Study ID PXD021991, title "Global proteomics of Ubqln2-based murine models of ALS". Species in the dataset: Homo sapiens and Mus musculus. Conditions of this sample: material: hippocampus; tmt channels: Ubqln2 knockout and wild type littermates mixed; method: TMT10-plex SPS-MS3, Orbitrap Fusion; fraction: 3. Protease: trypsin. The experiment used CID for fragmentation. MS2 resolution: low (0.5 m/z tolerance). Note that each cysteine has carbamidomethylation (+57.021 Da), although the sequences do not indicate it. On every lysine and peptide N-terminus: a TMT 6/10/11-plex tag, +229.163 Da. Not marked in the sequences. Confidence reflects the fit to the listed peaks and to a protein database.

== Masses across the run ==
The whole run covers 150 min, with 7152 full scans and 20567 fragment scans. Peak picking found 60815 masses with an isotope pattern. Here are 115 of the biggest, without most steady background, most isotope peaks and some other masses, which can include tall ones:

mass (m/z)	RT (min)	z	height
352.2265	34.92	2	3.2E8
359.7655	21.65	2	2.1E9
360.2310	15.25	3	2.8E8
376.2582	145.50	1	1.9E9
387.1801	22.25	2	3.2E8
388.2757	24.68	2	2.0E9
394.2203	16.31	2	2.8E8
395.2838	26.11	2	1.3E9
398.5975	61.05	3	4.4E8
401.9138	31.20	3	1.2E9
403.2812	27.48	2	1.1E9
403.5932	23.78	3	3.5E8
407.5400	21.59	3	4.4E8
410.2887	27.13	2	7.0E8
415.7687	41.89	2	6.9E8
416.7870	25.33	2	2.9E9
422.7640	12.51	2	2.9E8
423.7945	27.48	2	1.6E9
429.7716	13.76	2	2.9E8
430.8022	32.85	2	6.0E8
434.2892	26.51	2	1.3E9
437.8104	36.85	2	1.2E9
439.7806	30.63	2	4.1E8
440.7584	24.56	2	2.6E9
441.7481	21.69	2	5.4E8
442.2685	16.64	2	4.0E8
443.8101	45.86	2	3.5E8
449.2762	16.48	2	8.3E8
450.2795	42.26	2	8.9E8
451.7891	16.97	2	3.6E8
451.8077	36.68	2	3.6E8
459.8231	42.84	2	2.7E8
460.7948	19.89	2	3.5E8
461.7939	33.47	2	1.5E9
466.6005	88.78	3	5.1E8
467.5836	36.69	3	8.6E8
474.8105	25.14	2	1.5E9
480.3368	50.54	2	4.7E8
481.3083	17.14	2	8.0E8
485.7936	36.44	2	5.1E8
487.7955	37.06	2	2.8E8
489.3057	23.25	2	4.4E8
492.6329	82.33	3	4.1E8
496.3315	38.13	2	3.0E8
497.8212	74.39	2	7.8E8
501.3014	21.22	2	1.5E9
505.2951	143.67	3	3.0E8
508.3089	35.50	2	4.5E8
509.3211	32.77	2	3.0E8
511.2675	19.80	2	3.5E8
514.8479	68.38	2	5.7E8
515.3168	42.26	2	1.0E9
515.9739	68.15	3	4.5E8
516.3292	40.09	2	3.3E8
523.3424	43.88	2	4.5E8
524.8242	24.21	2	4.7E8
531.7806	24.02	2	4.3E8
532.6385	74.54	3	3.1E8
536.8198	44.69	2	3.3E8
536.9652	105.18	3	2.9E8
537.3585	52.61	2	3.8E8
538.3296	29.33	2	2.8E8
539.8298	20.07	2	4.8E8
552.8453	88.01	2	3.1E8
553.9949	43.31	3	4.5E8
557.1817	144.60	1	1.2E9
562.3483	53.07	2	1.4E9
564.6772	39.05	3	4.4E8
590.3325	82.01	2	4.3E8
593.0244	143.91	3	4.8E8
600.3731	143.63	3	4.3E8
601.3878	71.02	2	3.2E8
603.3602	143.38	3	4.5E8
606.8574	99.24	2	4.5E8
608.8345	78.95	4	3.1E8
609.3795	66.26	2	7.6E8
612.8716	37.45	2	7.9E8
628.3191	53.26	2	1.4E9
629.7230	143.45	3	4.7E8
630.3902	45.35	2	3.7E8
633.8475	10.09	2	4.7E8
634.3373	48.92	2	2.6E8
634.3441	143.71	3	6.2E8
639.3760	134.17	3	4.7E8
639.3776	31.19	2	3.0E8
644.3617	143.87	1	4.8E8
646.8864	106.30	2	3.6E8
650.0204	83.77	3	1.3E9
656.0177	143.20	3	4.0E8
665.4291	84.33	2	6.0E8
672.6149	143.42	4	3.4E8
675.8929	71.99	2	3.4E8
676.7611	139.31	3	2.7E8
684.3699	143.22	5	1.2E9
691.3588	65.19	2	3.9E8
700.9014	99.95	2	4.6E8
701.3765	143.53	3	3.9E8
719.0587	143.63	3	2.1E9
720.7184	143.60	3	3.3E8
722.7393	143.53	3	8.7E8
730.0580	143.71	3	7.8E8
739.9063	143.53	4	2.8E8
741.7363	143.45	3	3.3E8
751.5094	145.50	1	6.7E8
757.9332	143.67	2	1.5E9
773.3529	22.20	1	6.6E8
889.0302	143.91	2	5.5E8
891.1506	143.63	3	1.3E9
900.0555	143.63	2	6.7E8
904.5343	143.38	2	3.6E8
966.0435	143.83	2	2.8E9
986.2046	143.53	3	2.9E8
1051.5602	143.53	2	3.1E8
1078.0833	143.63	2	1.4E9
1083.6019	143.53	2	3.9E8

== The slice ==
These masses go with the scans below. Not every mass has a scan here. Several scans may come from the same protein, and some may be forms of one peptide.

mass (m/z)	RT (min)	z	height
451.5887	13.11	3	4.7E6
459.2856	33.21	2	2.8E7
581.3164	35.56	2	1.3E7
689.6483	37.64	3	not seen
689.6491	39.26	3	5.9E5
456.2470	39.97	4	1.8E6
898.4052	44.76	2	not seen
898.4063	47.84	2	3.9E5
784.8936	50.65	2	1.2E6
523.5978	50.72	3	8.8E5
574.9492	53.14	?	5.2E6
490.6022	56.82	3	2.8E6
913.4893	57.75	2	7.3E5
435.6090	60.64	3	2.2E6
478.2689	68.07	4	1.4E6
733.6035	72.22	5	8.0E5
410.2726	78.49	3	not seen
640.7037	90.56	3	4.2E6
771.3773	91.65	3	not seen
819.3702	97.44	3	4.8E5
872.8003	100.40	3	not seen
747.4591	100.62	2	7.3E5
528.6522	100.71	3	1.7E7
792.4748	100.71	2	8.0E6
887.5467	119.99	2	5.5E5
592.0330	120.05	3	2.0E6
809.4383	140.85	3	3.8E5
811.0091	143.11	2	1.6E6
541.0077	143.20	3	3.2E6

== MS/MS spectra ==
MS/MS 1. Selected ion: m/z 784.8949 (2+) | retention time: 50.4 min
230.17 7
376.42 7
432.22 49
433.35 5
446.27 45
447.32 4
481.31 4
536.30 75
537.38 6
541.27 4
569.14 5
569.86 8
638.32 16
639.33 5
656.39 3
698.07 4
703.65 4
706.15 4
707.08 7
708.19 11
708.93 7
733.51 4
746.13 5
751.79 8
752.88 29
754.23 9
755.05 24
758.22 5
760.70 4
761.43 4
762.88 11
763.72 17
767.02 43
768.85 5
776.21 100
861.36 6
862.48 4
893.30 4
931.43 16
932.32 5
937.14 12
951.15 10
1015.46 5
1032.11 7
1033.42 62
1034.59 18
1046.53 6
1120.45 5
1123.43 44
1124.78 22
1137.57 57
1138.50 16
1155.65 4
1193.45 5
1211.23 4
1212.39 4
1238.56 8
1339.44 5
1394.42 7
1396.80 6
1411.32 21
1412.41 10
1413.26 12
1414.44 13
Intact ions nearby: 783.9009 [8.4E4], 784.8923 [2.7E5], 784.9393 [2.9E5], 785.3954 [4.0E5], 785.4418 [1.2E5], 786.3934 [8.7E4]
Suggested sequence: TDWTQGDCK
Certainty: confident
Also possible: none found
Ion assignments:
376.42 y1
446.27 b2
447.32 b2 iso1
536.30 y2
537.38 y2 iso1
708.19 y4
776.21 precursor-H2O^2
861.36 b5
862.48 b5 iso1
937.14 y6
1015.46 b7-H2O
1033.42 b7
1034.59 b7 iso1
1123.43 y7
1193.45 b8
1238.56 y8

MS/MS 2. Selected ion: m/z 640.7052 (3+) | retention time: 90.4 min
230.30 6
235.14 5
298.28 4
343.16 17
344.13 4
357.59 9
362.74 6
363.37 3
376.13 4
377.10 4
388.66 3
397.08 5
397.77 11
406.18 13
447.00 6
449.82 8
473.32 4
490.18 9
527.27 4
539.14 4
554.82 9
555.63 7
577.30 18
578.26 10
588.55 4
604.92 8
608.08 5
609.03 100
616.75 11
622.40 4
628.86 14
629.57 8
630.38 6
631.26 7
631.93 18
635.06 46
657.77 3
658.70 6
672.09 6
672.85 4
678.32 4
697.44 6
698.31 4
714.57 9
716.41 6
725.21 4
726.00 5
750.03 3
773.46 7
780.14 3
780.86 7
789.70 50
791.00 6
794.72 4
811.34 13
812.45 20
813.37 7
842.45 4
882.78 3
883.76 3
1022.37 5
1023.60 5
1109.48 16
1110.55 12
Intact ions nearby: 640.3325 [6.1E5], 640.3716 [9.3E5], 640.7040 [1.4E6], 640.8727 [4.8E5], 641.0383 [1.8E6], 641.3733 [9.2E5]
Suggested sequence: LPSPTSPLSPHSNK
Certainty: confident
Also possible: none found
Ion assignments:
343.16 b1
357.59 y4^2
376.13 y1
406.18 y5^2
490.18 y2
527.27 b3
554.82 y8^2
577.30 y3
635.06 precursor-H2O^3
714.57 y4
725.21 b5
789.70 y13^2
811.34 y5
812.45 b6
813.37 b6 iso1
1109.48 b9
1110.55 b9 iso1

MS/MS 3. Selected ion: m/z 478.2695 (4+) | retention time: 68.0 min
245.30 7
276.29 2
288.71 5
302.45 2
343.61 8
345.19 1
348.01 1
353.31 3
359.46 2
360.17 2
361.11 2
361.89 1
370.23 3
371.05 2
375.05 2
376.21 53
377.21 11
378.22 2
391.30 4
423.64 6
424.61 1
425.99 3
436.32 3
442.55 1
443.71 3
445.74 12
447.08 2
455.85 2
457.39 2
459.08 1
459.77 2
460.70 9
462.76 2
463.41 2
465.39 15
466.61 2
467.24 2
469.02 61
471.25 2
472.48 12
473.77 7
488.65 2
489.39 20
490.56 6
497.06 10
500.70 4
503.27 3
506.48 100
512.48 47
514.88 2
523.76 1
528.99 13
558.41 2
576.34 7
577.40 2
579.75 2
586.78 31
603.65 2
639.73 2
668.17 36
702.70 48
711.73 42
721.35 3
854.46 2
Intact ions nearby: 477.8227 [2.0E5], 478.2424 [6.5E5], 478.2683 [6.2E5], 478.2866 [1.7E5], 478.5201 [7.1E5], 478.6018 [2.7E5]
Suggested sequence: HHVDQPIDYSLK
Certainty: confident
Also possible: none found
Ion assignments:
245.30 y2^2
288.71 y3^2
370.23 y4^2
376.21 y1
377.21 y1 iso1
423.64 b5^2
445.74 b9^3
472.48 b6^2
489.39 y2
490.56 y2 iso1
512.48 b11^3
528.99 b7^2
576.34 y3
577.40 y3 iso1
586.78 b8^2
668.17 b9^2
711.73 b10^2
721.35 y4-H2O

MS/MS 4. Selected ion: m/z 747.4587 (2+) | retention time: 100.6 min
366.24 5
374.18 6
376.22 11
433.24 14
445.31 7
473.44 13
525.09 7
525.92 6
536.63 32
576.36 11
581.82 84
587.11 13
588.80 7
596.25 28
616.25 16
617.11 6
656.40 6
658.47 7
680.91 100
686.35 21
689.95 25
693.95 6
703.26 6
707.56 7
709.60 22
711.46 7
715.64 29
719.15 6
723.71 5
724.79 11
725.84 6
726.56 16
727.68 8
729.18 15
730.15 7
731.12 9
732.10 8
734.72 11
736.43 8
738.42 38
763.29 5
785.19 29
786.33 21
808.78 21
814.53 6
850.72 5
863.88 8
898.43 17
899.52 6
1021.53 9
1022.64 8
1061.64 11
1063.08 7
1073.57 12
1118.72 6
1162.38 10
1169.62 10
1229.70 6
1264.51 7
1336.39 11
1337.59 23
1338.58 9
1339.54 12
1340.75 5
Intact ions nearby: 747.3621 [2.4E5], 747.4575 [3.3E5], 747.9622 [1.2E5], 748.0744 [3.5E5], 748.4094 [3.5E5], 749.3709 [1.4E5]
Suggested sequence: GSVNVVIYGK
Certainty: confident
Also possible: none found
Ion assignments:
374.18 b2
376.22 y1
433.24 y2
445.31 a3
473.44 b3
587.11 b4
596.25 y3
686.35 b5
709.60 y4
738.42 precursor-H2O^2
785.19 b6
898.43 b7
899.52 b7 iso1
1021.53 y7
1061.64 b8
1118.72 b9

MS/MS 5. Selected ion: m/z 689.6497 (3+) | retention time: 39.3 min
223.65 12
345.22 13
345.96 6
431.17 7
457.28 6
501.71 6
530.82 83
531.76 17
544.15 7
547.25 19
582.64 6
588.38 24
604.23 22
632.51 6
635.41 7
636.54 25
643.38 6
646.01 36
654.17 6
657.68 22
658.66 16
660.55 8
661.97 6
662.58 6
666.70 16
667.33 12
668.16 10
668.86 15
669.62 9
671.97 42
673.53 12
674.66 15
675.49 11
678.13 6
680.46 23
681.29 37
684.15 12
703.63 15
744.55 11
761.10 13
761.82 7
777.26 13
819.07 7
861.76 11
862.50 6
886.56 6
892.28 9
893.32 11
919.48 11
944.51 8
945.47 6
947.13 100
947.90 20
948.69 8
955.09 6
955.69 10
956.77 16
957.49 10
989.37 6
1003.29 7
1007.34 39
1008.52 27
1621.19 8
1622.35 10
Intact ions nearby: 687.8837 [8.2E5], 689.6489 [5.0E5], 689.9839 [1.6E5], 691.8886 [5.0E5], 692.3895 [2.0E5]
Suggested sequence: DSDDDDDVTVTVDRDR
Certainty: confident
Also possible: none found
Ion assignments:
223.65 y3^2
345.22 b1
530.82 y9^2
544.15 y4-NH3
547.25 b3
588.38 y10^2
604.23 b9^2
643.38 y5-NH3
646.01 y11^2
703.63 y12^2
761.10 y13^2
777.26 b5
861.76 y15^2
892.28 b6
947.13 b15^2
989.37 b7-H2O
1007.34 b7
1008.52 b7 iso1

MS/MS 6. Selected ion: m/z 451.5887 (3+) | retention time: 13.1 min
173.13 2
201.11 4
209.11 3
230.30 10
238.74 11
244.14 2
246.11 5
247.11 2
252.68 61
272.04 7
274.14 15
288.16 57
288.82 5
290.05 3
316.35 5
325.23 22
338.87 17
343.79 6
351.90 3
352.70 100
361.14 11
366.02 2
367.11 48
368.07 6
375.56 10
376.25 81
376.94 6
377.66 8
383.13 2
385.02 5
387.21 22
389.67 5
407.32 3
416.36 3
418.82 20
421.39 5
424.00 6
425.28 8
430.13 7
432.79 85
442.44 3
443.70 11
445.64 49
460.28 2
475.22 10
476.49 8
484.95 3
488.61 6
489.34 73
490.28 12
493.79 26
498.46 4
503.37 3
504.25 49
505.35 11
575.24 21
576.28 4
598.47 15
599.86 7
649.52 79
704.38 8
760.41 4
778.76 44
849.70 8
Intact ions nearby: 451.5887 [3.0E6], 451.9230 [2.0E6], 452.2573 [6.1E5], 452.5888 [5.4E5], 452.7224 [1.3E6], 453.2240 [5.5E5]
Suggested sequence: HHAECLK
Certainty: confident
Also possible: none found
Ion assignments:
252.68 b2^2
288.16 b3^2
325.23 y3^2
352.70 b4^2
367.11 b1
368.07 b1 iso1
376.25 y1
389.67 y4^2
425.28 y5^2
432.79 b5^2
445.64 precursor-H2O^3
489.34 y2
490.28 y2 iso1
493.79 y6^2
504.25 b2
505.35 b2 iso1
575.24 b3
576.28 b3 iso1
649.52 y3
704.38 b4
849.70 y5

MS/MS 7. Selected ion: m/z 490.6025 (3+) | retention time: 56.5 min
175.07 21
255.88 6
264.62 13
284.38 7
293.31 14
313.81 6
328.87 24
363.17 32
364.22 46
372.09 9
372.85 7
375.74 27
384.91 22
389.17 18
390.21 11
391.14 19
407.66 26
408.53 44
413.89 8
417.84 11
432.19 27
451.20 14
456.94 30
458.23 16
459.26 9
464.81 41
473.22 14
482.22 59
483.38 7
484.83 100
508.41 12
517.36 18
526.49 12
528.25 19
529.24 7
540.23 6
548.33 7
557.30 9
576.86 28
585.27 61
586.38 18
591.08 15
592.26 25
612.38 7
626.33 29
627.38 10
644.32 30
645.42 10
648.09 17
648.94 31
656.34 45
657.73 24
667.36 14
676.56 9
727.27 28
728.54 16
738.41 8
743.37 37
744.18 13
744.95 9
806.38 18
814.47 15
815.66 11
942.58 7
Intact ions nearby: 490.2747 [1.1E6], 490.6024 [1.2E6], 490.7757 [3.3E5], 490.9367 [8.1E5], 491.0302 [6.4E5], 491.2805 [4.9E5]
Suggested sequence: IDVSVAAGHTDR
Certainty: confident
Also possible: none found
Ion assignments:
175.07 y1
264.62 y4^2
293.31 y5^2
328.87 y6^2
364.22 y7^2
391.14 y3
407.66 b6^2
413.89 y8^2
456.94 y9^2
458.23 b2
484.83 precursor-H2O^3
528.25 y4
540.23 b9^2
557.30 b3
585.27 y5
586.38 y5 iso1
591.08 b10^2
626.33 b4-H2O
627.38 b4-H2O iso1
644.32 b4
645.42 b4 iso1
656.34 y6
727.27 y7
743.37 b5
744.18 b5 iso1
814.47 b6
942.58 b8

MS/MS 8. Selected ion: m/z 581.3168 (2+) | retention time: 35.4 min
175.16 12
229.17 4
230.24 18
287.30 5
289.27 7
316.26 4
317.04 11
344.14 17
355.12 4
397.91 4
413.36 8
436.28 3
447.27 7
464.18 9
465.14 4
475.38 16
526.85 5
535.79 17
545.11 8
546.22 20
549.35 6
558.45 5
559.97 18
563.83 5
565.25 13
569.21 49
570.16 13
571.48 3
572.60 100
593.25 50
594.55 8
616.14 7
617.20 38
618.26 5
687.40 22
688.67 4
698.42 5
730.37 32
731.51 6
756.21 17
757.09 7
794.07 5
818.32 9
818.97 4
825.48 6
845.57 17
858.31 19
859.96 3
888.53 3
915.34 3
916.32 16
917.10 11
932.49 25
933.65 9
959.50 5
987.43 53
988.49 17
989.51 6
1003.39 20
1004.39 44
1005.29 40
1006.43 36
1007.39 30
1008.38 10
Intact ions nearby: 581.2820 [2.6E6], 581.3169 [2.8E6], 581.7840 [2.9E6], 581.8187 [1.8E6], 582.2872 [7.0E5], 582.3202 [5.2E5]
Suggested sequence: NMAALQER
Certainty: confident
Also possible: none found
Ion assignments:
175.16 y1
316.26 a1
344.14 b1
447.27 a2
545.11 y4
546.22 b3
572.60 precursor-H2O^2
617.20 b4
618.26 b4 iso1
687.40 y6
730.37 b5
731.51 b5 iso1
818.32 y7
858.31 b6
959.50 a7
987.43 b7
988.49 b7 iso1

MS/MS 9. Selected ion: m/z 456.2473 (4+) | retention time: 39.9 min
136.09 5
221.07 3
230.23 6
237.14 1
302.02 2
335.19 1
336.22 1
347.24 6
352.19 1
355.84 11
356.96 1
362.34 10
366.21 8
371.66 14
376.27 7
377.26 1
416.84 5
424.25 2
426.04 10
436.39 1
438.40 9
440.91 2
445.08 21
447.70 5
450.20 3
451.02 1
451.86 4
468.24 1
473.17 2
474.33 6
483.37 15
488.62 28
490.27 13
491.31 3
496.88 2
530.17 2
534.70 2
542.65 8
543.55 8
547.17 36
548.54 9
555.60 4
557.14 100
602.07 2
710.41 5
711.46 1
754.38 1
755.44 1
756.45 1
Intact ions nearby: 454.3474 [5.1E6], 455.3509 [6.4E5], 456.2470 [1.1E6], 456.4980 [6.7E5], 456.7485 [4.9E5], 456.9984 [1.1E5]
Suggested sequence: SREEPFHYGNK
Certainty: confident
Also possible: none found
Ion assignments:
136.09 Y immonium
355.84 y4^2
366.21 b4^2
371.66 b7^3
376.27 y1
377.26 y1 iso1
426.04 b8^3
451.86 precursor-H2O^4
488.62 b6^2
490.27 y2
491.31 y2 iso1
547.17 y3
557.14 b7^2
710.41 y4
711.46 y4 iso1

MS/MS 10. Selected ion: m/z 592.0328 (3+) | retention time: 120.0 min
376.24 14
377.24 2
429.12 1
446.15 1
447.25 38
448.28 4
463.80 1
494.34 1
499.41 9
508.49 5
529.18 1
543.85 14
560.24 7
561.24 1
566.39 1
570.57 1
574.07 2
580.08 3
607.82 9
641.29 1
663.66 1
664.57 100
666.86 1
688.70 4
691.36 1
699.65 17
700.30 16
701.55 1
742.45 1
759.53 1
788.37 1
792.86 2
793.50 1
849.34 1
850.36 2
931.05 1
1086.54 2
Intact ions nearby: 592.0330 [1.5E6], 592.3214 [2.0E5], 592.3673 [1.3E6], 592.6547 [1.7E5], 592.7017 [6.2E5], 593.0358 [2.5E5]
Suggested sequence: GLQITTTAAQIAK
Certainty: confident
Also possible: none found
Ion assignments:
376.24 y1
377.24 y1 iso1
447.25 y2
448.28 y2 iso1
499.41 b8-H2O^2
543.85 b9^2
560.24 y3
561.24 y3 iso1
607.82 b10^2
664.57 b11^2
699.65 b12^2

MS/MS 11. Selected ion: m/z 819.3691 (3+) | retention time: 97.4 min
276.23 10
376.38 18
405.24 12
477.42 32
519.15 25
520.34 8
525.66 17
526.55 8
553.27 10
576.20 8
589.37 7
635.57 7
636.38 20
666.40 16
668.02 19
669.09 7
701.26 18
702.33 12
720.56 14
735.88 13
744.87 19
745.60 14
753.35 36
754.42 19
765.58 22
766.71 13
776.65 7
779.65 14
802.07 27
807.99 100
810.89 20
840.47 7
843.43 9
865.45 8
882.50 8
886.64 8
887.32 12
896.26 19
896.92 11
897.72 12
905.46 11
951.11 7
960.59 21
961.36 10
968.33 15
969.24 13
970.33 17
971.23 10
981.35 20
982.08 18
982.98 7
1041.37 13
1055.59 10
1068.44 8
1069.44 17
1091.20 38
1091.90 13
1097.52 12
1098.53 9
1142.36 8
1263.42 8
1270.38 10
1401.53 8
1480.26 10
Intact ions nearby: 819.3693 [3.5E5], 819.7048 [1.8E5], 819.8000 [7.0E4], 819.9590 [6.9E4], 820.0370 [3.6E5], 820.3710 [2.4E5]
Suggested sequence: LMSQESYSDMSSQSFNETR
Certainty: confident
Also possible: none found
Ion assignments:
276.23 y2
405.24 y3
519.15 y4
520.34 y4 iso1
635.57 b9^2
666.40 y5
701.26 b10^2
735.88 b11-H2O^2
744.87 b11^2
753.35 y6
754.42 y6 iso1
776.65 y13^2
810.89 y14-H2O^2
843.43 b13-H2O^2
896.26 b14^2
905.46 b6
960.59 b15-H2O^2
968.33 y8
1055.59 y9
1068.44 b7
1091.20 b17^2
1270.38 b9
1401.53 b10

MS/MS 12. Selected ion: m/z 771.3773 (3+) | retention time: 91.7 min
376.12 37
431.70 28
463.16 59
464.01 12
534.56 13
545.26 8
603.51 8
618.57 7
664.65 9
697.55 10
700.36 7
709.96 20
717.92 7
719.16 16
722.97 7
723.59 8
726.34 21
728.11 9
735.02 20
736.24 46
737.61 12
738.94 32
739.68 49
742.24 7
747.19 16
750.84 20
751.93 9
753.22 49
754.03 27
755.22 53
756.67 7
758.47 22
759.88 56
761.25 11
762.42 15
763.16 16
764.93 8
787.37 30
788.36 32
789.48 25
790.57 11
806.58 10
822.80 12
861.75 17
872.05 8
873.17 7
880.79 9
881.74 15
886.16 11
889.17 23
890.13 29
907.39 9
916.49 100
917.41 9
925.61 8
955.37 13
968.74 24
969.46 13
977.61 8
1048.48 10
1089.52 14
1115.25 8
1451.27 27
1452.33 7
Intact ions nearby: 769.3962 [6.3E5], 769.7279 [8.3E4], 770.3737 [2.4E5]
Suggested sequence: YYYAVAECDSPETASK
Certainty: confident
Also possible: none found
Ion assignments:
376.12 y1
463.16 y2
464.01 y2 iso1
545.26 b7^2
719.16 b3
726.34 b10^2
747.19 y5-NH3
788.36 y13-H2O^2
880.79 b13-H2O^2
889.17 b5
890.13 b13^2
916.49 b14-H2O^2
925.61 b14^2
968.74 b15^2
1089.52 b7

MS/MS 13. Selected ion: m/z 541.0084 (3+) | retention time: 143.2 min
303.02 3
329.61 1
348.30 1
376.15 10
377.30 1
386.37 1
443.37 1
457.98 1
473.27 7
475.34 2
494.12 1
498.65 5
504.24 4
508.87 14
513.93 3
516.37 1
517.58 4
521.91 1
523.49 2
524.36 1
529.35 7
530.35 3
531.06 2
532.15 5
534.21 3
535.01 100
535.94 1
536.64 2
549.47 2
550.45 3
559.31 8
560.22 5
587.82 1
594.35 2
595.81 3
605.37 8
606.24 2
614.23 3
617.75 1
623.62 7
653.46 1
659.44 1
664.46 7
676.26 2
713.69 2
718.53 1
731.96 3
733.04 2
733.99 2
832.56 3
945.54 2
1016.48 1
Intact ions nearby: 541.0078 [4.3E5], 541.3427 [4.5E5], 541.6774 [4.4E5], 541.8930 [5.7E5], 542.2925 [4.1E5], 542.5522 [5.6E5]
Suggested sequence: IYVINIATQK
Certainty: confident
Also possible: none found
Ion assignments:
376.15 y1
377.30 y1 iso1
473.27 b6^2
504.24 y2
508.87 y7^2 or b7^2
535.01 precursor-H2O^3
559.31 b8^2
623.62 b9^2
676.26 y4
832.56 b5

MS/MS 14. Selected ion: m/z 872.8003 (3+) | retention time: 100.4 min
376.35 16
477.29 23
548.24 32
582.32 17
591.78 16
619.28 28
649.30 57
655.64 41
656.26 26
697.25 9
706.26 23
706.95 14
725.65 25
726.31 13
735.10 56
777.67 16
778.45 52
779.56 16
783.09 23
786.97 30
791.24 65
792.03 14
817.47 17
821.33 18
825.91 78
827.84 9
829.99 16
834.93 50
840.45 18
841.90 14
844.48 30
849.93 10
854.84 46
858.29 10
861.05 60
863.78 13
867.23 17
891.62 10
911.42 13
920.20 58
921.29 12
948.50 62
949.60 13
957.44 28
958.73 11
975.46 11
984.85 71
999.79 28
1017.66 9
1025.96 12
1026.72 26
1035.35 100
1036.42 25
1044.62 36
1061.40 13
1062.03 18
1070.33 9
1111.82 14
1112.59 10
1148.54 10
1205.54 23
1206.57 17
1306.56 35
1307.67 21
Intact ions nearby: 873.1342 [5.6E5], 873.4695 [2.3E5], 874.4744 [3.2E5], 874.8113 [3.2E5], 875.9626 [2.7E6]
Suggested sequence: TSSNPGALSHETGLSGLETATK
Certainty: confident
Also possible: none found
Ion assignments:
376.35 y1
477.29 y2
548.24 y3
591.78 y15^3 or b10^2
619.28 b4
649.30 y4
655.64 b11^2
706.26 b12^2
735.10 b13^2
778.45 y5
779.56 y5 iso1
786.97 y13^2
791.24 b14^2
825.91 b15-H2O^2
834.93 b15^2
844.48 b7
863.78 b16^2
891.62 y6
920.20 b17^2
948.50 y7
949.60 y7 iso1
957.44 b8
975.46 b18-H2O^2
984.85 b18^2
999.79 y18^2
1025.96 b19-H2O^2
1035.35 y8 or b19^2
1044.62 b9
1070.33 b20^2
1148.54 y9
1205.54 y10
1206.57 y10 iso1
1306.56 y11
1307.67 y11 iso1

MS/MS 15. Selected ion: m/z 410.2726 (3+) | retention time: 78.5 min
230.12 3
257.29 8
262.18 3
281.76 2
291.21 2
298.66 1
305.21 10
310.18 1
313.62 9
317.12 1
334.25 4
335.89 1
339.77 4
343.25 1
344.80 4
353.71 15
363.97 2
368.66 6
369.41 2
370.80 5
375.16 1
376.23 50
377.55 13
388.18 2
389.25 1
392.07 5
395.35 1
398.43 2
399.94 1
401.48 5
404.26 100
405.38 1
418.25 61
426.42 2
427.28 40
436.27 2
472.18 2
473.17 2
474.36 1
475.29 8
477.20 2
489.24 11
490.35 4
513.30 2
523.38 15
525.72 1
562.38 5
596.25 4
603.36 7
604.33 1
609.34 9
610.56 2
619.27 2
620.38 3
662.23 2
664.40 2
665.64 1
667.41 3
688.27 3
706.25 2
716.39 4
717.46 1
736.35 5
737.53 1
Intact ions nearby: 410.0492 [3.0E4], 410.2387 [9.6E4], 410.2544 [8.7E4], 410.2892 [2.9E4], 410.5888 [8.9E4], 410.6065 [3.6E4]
Suggested sequence: VPVAASVK
Certainty: confident
Also possible: none found
Ion assignments:
334.25 b5^2
376.23 y1
377.55 b6^2
404.26 precursor-H2O^3
418.25 b7-H2O^2
427.28 b7^2
475.29 y2
562.38 y3
596.25 b4
667.41 b5

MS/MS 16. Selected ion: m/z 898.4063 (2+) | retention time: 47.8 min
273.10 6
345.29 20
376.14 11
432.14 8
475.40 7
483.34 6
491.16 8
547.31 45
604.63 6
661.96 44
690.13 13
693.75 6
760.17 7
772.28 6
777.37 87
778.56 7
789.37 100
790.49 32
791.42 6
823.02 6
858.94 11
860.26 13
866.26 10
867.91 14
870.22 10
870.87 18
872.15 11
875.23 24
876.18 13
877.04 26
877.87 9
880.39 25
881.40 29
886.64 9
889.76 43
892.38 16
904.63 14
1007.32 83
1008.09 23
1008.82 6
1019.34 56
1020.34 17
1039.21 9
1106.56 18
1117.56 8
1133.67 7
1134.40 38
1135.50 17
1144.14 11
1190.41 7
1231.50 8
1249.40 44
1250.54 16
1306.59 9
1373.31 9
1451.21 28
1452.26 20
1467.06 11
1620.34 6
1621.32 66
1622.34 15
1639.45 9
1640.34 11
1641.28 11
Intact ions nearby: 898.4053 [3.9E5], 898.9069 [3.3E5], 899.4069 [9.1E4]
Against scan 5, the neutral mass is about 271.13 Da lighter. The peaks in common include scan 5's b1, b3, b5, b6 and b7.
Suggested sequence: DSDDDDDVTVTVDR
Certainty: confident
Also possible: none found
Ion assignments:
273.10 y2-NH3
345.29 b1
432.14 b2
547.31 b3
661.96 b4
690.13 y6
760.17 b5-NH3
772.28 y7-NH3
777.37 b5
778.56 b5 iso1
789.37 y7
790.49 y7 iso1
889.76 precursor-H2O^2
892.38 b6
904.63 y8
1007.32 b7
1019.34 y9
1020.34 y9 iso1
1106.56 b8
1134.40 y10
1135.50 y10 iso1
1190.41 b9-NH3
1231.50 y11-H2O
1249.40 y11
1250.54 y11 iso1
1306.59 b10

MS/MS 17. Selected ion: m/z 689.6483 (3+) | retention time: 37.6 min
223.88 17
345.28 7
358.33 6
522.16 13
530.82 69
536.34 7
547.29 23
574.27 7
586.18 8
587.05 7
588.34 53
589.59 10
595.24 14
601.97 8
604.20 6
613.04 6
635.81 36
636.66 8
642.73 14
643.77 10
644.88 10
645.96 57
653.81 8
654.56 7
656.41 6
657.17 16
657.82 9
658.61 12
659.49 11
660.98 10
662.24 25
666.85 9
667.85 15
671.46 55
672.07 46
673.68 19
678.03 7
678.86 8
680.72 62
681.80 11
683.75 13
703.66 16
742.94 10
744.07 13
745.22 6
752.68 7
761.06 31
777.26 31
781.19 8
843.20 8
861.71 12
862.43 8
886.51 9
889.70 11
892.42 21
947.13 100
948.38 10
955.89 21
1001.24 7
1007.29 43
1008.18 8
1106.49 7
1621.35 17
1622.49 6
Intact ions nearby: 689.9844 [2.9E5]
The same precursor as scan 5, but 2 min earlier. The peaks in common include scan 5's b15^2, y3^2, y9^2, y10^2, y11^2, y12^2, y13^2 and y15^2.
Suggested sequence: DSDDDDDVTVTVDRDR
Certainty: confident
Also possible: none found
Ion assignments:
223.88 y3^2
345.28 b1
530.82 y9^2
547.29 b3
588.34 y10^2
595.24 b9-H2O^2
604.20 b9^2
644.88 b10-H2O^2
645.96 y11^2
653.81 b10^2
662.24 b4
683.75 precursor-H2O^3
703.66 y12^2
761.06 y13^2
777.26 b5
861.71 y15^2
889.70 b14^2
892.42 b6
947.13 b15^2
1007.29 b7
1008.18 b7 iso1
1106.49 b8

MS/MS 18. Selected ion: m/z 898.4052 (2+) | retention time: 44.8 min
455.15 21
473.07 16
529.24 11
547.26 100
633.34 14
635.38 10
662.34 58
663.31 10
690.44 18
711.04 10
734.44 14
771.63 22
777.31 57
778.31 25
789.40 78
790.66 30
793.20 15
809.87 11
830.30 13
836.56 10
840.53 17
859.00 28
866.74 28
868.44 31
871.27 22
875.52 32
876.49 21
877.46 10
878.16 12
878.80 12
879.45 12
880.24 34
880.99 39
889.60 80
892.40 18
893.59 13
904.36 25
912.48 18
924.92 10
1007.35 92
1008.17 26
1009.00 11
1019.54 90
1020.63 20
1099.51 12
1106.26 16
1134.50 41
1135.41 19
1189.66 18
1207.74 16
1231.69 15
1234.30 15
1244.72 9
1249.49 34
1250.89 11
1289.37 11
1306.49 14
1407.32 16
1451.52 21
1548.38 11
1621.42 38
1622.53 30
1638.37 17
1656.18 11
The same precursor as scan 16, but 3 min earlier. The peaks in common include scan 16's b7, b10, y6, y7, y8, y9, y10 and y11.
Suggested sequence: DSDDDDDVTVTVDR
Certainty: confident
Also possible: none found
Ion assignments:
529.24 b3-H2O
547.26 b3
662.34 b4
663.31 b4 iso1
690.44 y6
777.31 b5
778.31 b5 iso1
789.40 y7
889.60 precursor-H2O^2
892.40 b6
893.59 b6 iso1
904.36 y8
1007.35 b7
1008.17 b7 iso1
1019.54 y9
1020.63 y9 iso1
1134.50 y10
1135.41 y10 iso1
1249.49 y11
1306.49 b10
1451.52 y13

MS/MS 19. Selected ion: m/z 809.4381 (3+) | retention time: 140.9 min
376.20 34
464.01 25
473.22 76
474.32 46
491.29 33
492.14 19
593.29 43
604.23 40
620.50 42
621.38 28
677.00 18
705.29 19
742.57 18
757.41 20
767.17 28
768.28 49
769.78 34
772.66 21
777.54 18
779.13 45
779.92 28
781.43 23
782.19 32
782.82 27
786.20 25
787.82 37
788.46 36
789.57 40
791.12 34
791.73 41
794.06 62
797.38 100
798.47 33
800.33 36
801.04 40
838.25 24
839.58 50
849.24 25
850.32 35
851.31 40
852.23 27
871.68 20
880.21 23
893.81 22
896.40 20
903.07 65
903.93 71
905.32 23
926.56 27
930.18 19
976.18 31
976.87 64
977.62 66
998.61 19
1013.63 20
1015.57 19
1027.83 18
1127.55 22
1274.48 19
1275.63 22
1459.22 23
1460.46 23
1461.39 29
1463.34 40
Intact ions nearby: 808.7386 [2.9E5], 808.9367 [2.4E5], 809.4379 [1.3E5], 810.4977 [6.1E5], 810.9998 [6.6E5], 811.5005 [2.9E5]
Suggested sequence: no confident match

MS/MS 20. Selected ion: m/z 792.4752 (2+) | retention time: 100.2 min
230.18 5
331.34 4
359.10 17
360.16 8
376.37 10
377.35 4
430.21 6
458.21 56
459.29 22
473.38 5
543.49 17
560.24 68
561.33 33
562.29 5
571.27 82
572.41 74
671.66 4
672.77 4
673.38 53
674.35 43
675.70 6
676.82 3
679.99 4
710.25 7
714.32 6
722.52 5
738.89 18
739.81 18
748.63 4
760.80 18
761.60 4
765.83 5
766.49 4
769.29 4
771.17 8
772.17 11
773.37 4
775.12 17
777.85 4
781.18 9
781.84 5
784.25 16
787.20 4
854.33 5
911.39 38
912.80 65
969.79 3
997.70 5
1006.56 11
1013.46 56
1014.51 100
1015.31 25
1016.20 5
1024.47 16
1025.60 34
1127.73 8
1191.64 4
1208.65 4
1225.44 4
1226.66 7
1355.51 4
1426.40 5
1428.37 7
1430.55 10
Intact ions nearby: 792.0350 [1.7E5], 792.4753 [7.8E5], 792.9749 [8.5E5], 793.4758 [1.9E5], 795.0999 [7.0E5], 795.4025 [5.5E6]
Suggested sequence: EVIPQDIPSK
Certainty: confident
Also possible: none found
Ion assignments:
359.10 b1
376.37 y1
377.35 y1 iso1
430.21 a2
458.21 b2
459.29 b2 iso1
560.24 y3
561.33 y3 iso1
571.27 b3
673.38 y4
784.25 precursor-NH3^2
911.39 b6
1006.56 b7-H2O
1013.46 y7
1024.47 b7
1191.64 b9-NH3

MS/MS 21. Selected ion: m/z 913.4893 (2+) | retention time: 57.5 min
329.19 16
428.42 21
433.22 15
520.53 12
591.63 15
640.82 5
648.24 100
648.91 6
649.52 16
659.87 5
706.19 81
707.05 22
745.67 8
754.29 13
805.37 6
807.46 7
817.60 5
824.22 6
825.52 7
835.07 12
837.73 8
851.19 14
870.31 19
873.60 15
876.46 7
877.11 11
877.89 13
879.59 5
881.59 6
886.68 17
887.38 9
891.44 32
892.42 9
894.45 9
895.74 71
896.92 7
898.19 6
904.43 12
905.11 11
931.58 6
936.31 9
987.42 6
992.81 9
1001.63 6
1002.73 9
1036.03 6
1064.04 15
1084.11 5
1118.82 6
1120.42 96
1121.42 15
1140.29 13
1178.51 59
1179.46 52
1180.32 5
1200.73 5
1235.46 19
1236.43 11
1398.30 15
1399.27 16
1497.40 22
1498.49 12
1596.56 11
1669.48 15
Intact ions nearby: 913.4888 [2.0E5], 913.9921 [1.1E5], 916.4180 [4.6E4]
Suggested sequence: VVYDTQGADGASGK
Certainty: confident
Also possible: none found
Ion assignments:
329.19 b1
428.42 b2
433.22 y2
648.24 y5
706.19 b4
707.05 b4 iso1
807.46 b5
891.44 y8
892.42 y8 iso1
904.43 precursor-H2O^2
1001.63 y9-H2O
1120.42 y10
1121.42 y10 iso1
1178.51 b9
1179.46 b9 iso1
1235.46 y11 or b10

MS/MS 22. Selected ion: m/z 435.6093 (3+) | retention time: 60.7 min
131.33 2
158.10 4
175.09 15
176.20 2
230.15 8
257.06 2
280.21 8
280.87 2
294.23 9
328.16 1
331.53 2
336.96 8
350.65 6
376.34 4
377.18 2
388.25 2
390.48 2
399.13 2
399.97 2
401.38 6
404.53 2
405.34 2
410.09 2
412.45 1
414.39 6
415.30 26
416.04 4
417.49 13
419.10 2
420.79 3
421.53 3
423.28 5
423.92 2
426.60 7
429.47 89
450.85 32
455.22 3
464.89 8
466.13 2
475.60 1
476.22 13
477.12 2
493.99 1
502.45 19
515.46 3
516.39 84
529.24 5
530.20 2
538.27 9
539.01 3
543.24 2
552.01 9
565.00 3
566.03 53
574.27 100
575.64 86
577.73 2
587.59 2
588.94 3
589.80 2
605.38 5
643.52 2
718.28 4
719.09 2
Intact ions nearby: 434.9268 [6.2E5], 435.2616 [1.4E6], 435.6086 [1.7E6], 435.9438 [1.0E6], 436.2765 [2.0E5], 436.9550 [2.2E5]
Suggested sequence: KIEAMVR
Certainty: confident
Also possible: none found
Ion assignments:
158.10 y1-NH3
175.09 y1
294.23 b1^2 or y5-H2O^2
405.34 y3
415.30 b3^2
429.47 precursor-H2O^3
450.85 b4^2
476.22 y4
477.12 y4 iso1
516.39 b5^2
566.03 b6^2
605.38 y5
718.28 y6
719.09 y6 iso1

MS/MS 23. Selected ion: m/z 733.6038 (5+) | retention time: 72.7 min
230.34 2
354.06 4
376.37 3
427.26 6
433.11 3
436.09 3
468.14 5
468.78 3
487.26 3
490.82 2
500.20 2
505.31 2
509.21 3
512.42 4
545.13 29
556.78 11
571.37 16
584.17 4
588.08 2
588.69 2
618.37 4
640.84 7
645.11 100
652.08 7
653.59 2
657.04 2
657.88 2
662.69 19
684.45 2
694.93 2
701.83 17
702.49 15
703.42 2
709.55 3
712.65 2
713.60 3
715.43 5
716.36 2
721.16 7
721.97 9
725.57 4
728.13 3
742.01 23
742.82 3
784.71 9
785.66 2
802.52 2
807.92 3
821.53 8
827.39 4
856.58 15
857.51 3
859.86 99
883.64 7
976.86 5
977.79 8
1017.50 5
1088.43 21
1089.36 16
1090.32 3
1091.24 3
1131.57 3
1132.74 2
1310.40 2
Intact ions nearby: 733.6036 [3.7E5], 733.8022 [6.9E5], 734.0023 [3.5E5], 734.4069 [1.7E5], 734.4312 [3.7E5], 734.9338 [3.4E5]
Suggested sequence: QELDSSQAPQQPGKPPDPGRPPQHGLSK
Certainty: confident
Also possible: none found
Ion assignments:
376.37 y1
487.26 b2
545.13 b8^2
571.37 y14^3
701.83 y11^2
715.43 b4
716.36 b4 iso1
742.01 y17^3
784.71 y18^3
802.52 b5
821.53 y19-H2O^3 or y19-NH3^3
856.58 y14^2
859.86 y20^3
1017.50 b7
1088.43 b8
1089.36 b8 iso1
1131.57 b17^2

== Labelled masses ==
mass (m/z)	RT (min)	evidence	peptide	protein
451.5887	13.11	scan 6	HHAECLK	Prickle2
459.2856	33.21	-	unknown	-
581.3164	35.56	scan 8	NMAALQER	Gripap1
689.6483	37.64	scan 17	DSDDDDDVTVTVDRDR	Stx1a
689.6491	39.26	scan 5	DSDDDDDVTVTVDRDR	Stx1a
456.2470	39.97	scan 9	SREEPFHYGNK	Prickle2
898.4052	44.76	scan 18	DSDDDDDVTVTVDR	Stx1a
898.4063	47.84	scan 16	DSDDDDDVTVTVDR	Stx1a
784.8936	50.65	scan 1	TDWTQGDCK	Slc39a12
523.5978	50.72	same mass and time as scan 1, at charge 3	TDWTQGDCK	Slc39a12
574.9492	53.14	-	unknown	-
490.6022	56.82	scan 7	IDVSVAAGHTDR	Gripap1
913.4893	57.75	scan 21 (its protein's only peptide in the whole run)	VVYDTQGADGASGK	Rab27b (rests on one peptide)
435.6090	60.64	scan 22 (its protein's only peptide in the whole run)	KIEAMVR	Wdr19 (rests on one peptide)
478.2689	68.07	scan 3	HHVDQPIDYSLK	Apc
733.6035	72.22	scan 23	QELDSSQAPQQPGKPPDPGRPPQHGLSK	Pclo
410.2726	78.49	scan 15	VPVAASVK	Rapgef4
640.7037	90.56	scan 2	LPSPTSPLSPHSNK	Pclo
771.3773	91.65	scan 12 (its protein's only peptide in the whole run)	YYYAVAECDSPETASK	Esf1 (rests on one peptide)
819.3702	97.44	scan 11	LMSQESYSDMSSQSFNETR	Prickle2
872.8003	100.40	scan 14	TSSNPGALSHETGLSGLETATK	Oxr1
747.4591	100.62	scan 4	GSVNVVIYGK	Rapgef4
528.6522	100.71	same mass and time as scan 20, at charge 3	EVIPQDIPSK	Pclo
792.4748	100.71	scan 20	EVIPQDIPSK	Pclo
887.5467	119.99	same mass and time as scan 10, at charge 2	GLQITTTAAQIAK	Apc
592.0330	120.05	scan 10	GLQITTTAAQIAK	Apc
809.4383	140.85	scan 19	unknown	-
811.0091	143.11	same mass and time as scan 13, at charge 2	IYVINIATQK	Pclo
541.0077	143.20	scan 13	IYVINIATQK	Pclo

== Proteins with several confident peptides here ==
- Scans 2, 13, 20 and 23: 4 peptides of Protein piccolo (Pclo, Q9QYX7). These scans cover residues 82-109, 225-234, 2487-2500 and 4979-4988 of its 5068 residues.
- Scans 3 and 10: 2 peptides of Adenomatous polyposis coli protein (Apc, Q61315). These scans cover residues 875-887 and 1170-1181 of its 2845 residues.
- Scans 4 and 15: 2 peptides of Rap guanine nucleotide exchange factor 4 (Rapgef4, Q9EQZ6). These scans cover residues 400-409 and 686-693 of its 1011 residues.
- Scans 5, 16, 17 and 18: 2 peptides of Syntaxin-1A (Stx1a, O35526). These scans cover residues 13-28 of its 288 residues.
- Scans 6, 9 and 11: 3 peptides of Prickle-like protein 2 (Prickle2, Q80Y24). These scans cover residues 186-192, 396-406 and 477-495 of its 845 residues.
- Scans 7 and 8: 2 peptides of GRIP1-associated protein 1 (Gripap1, Q8VD04). These scans cover residues 146-153 and 724-735 of its 806 residues.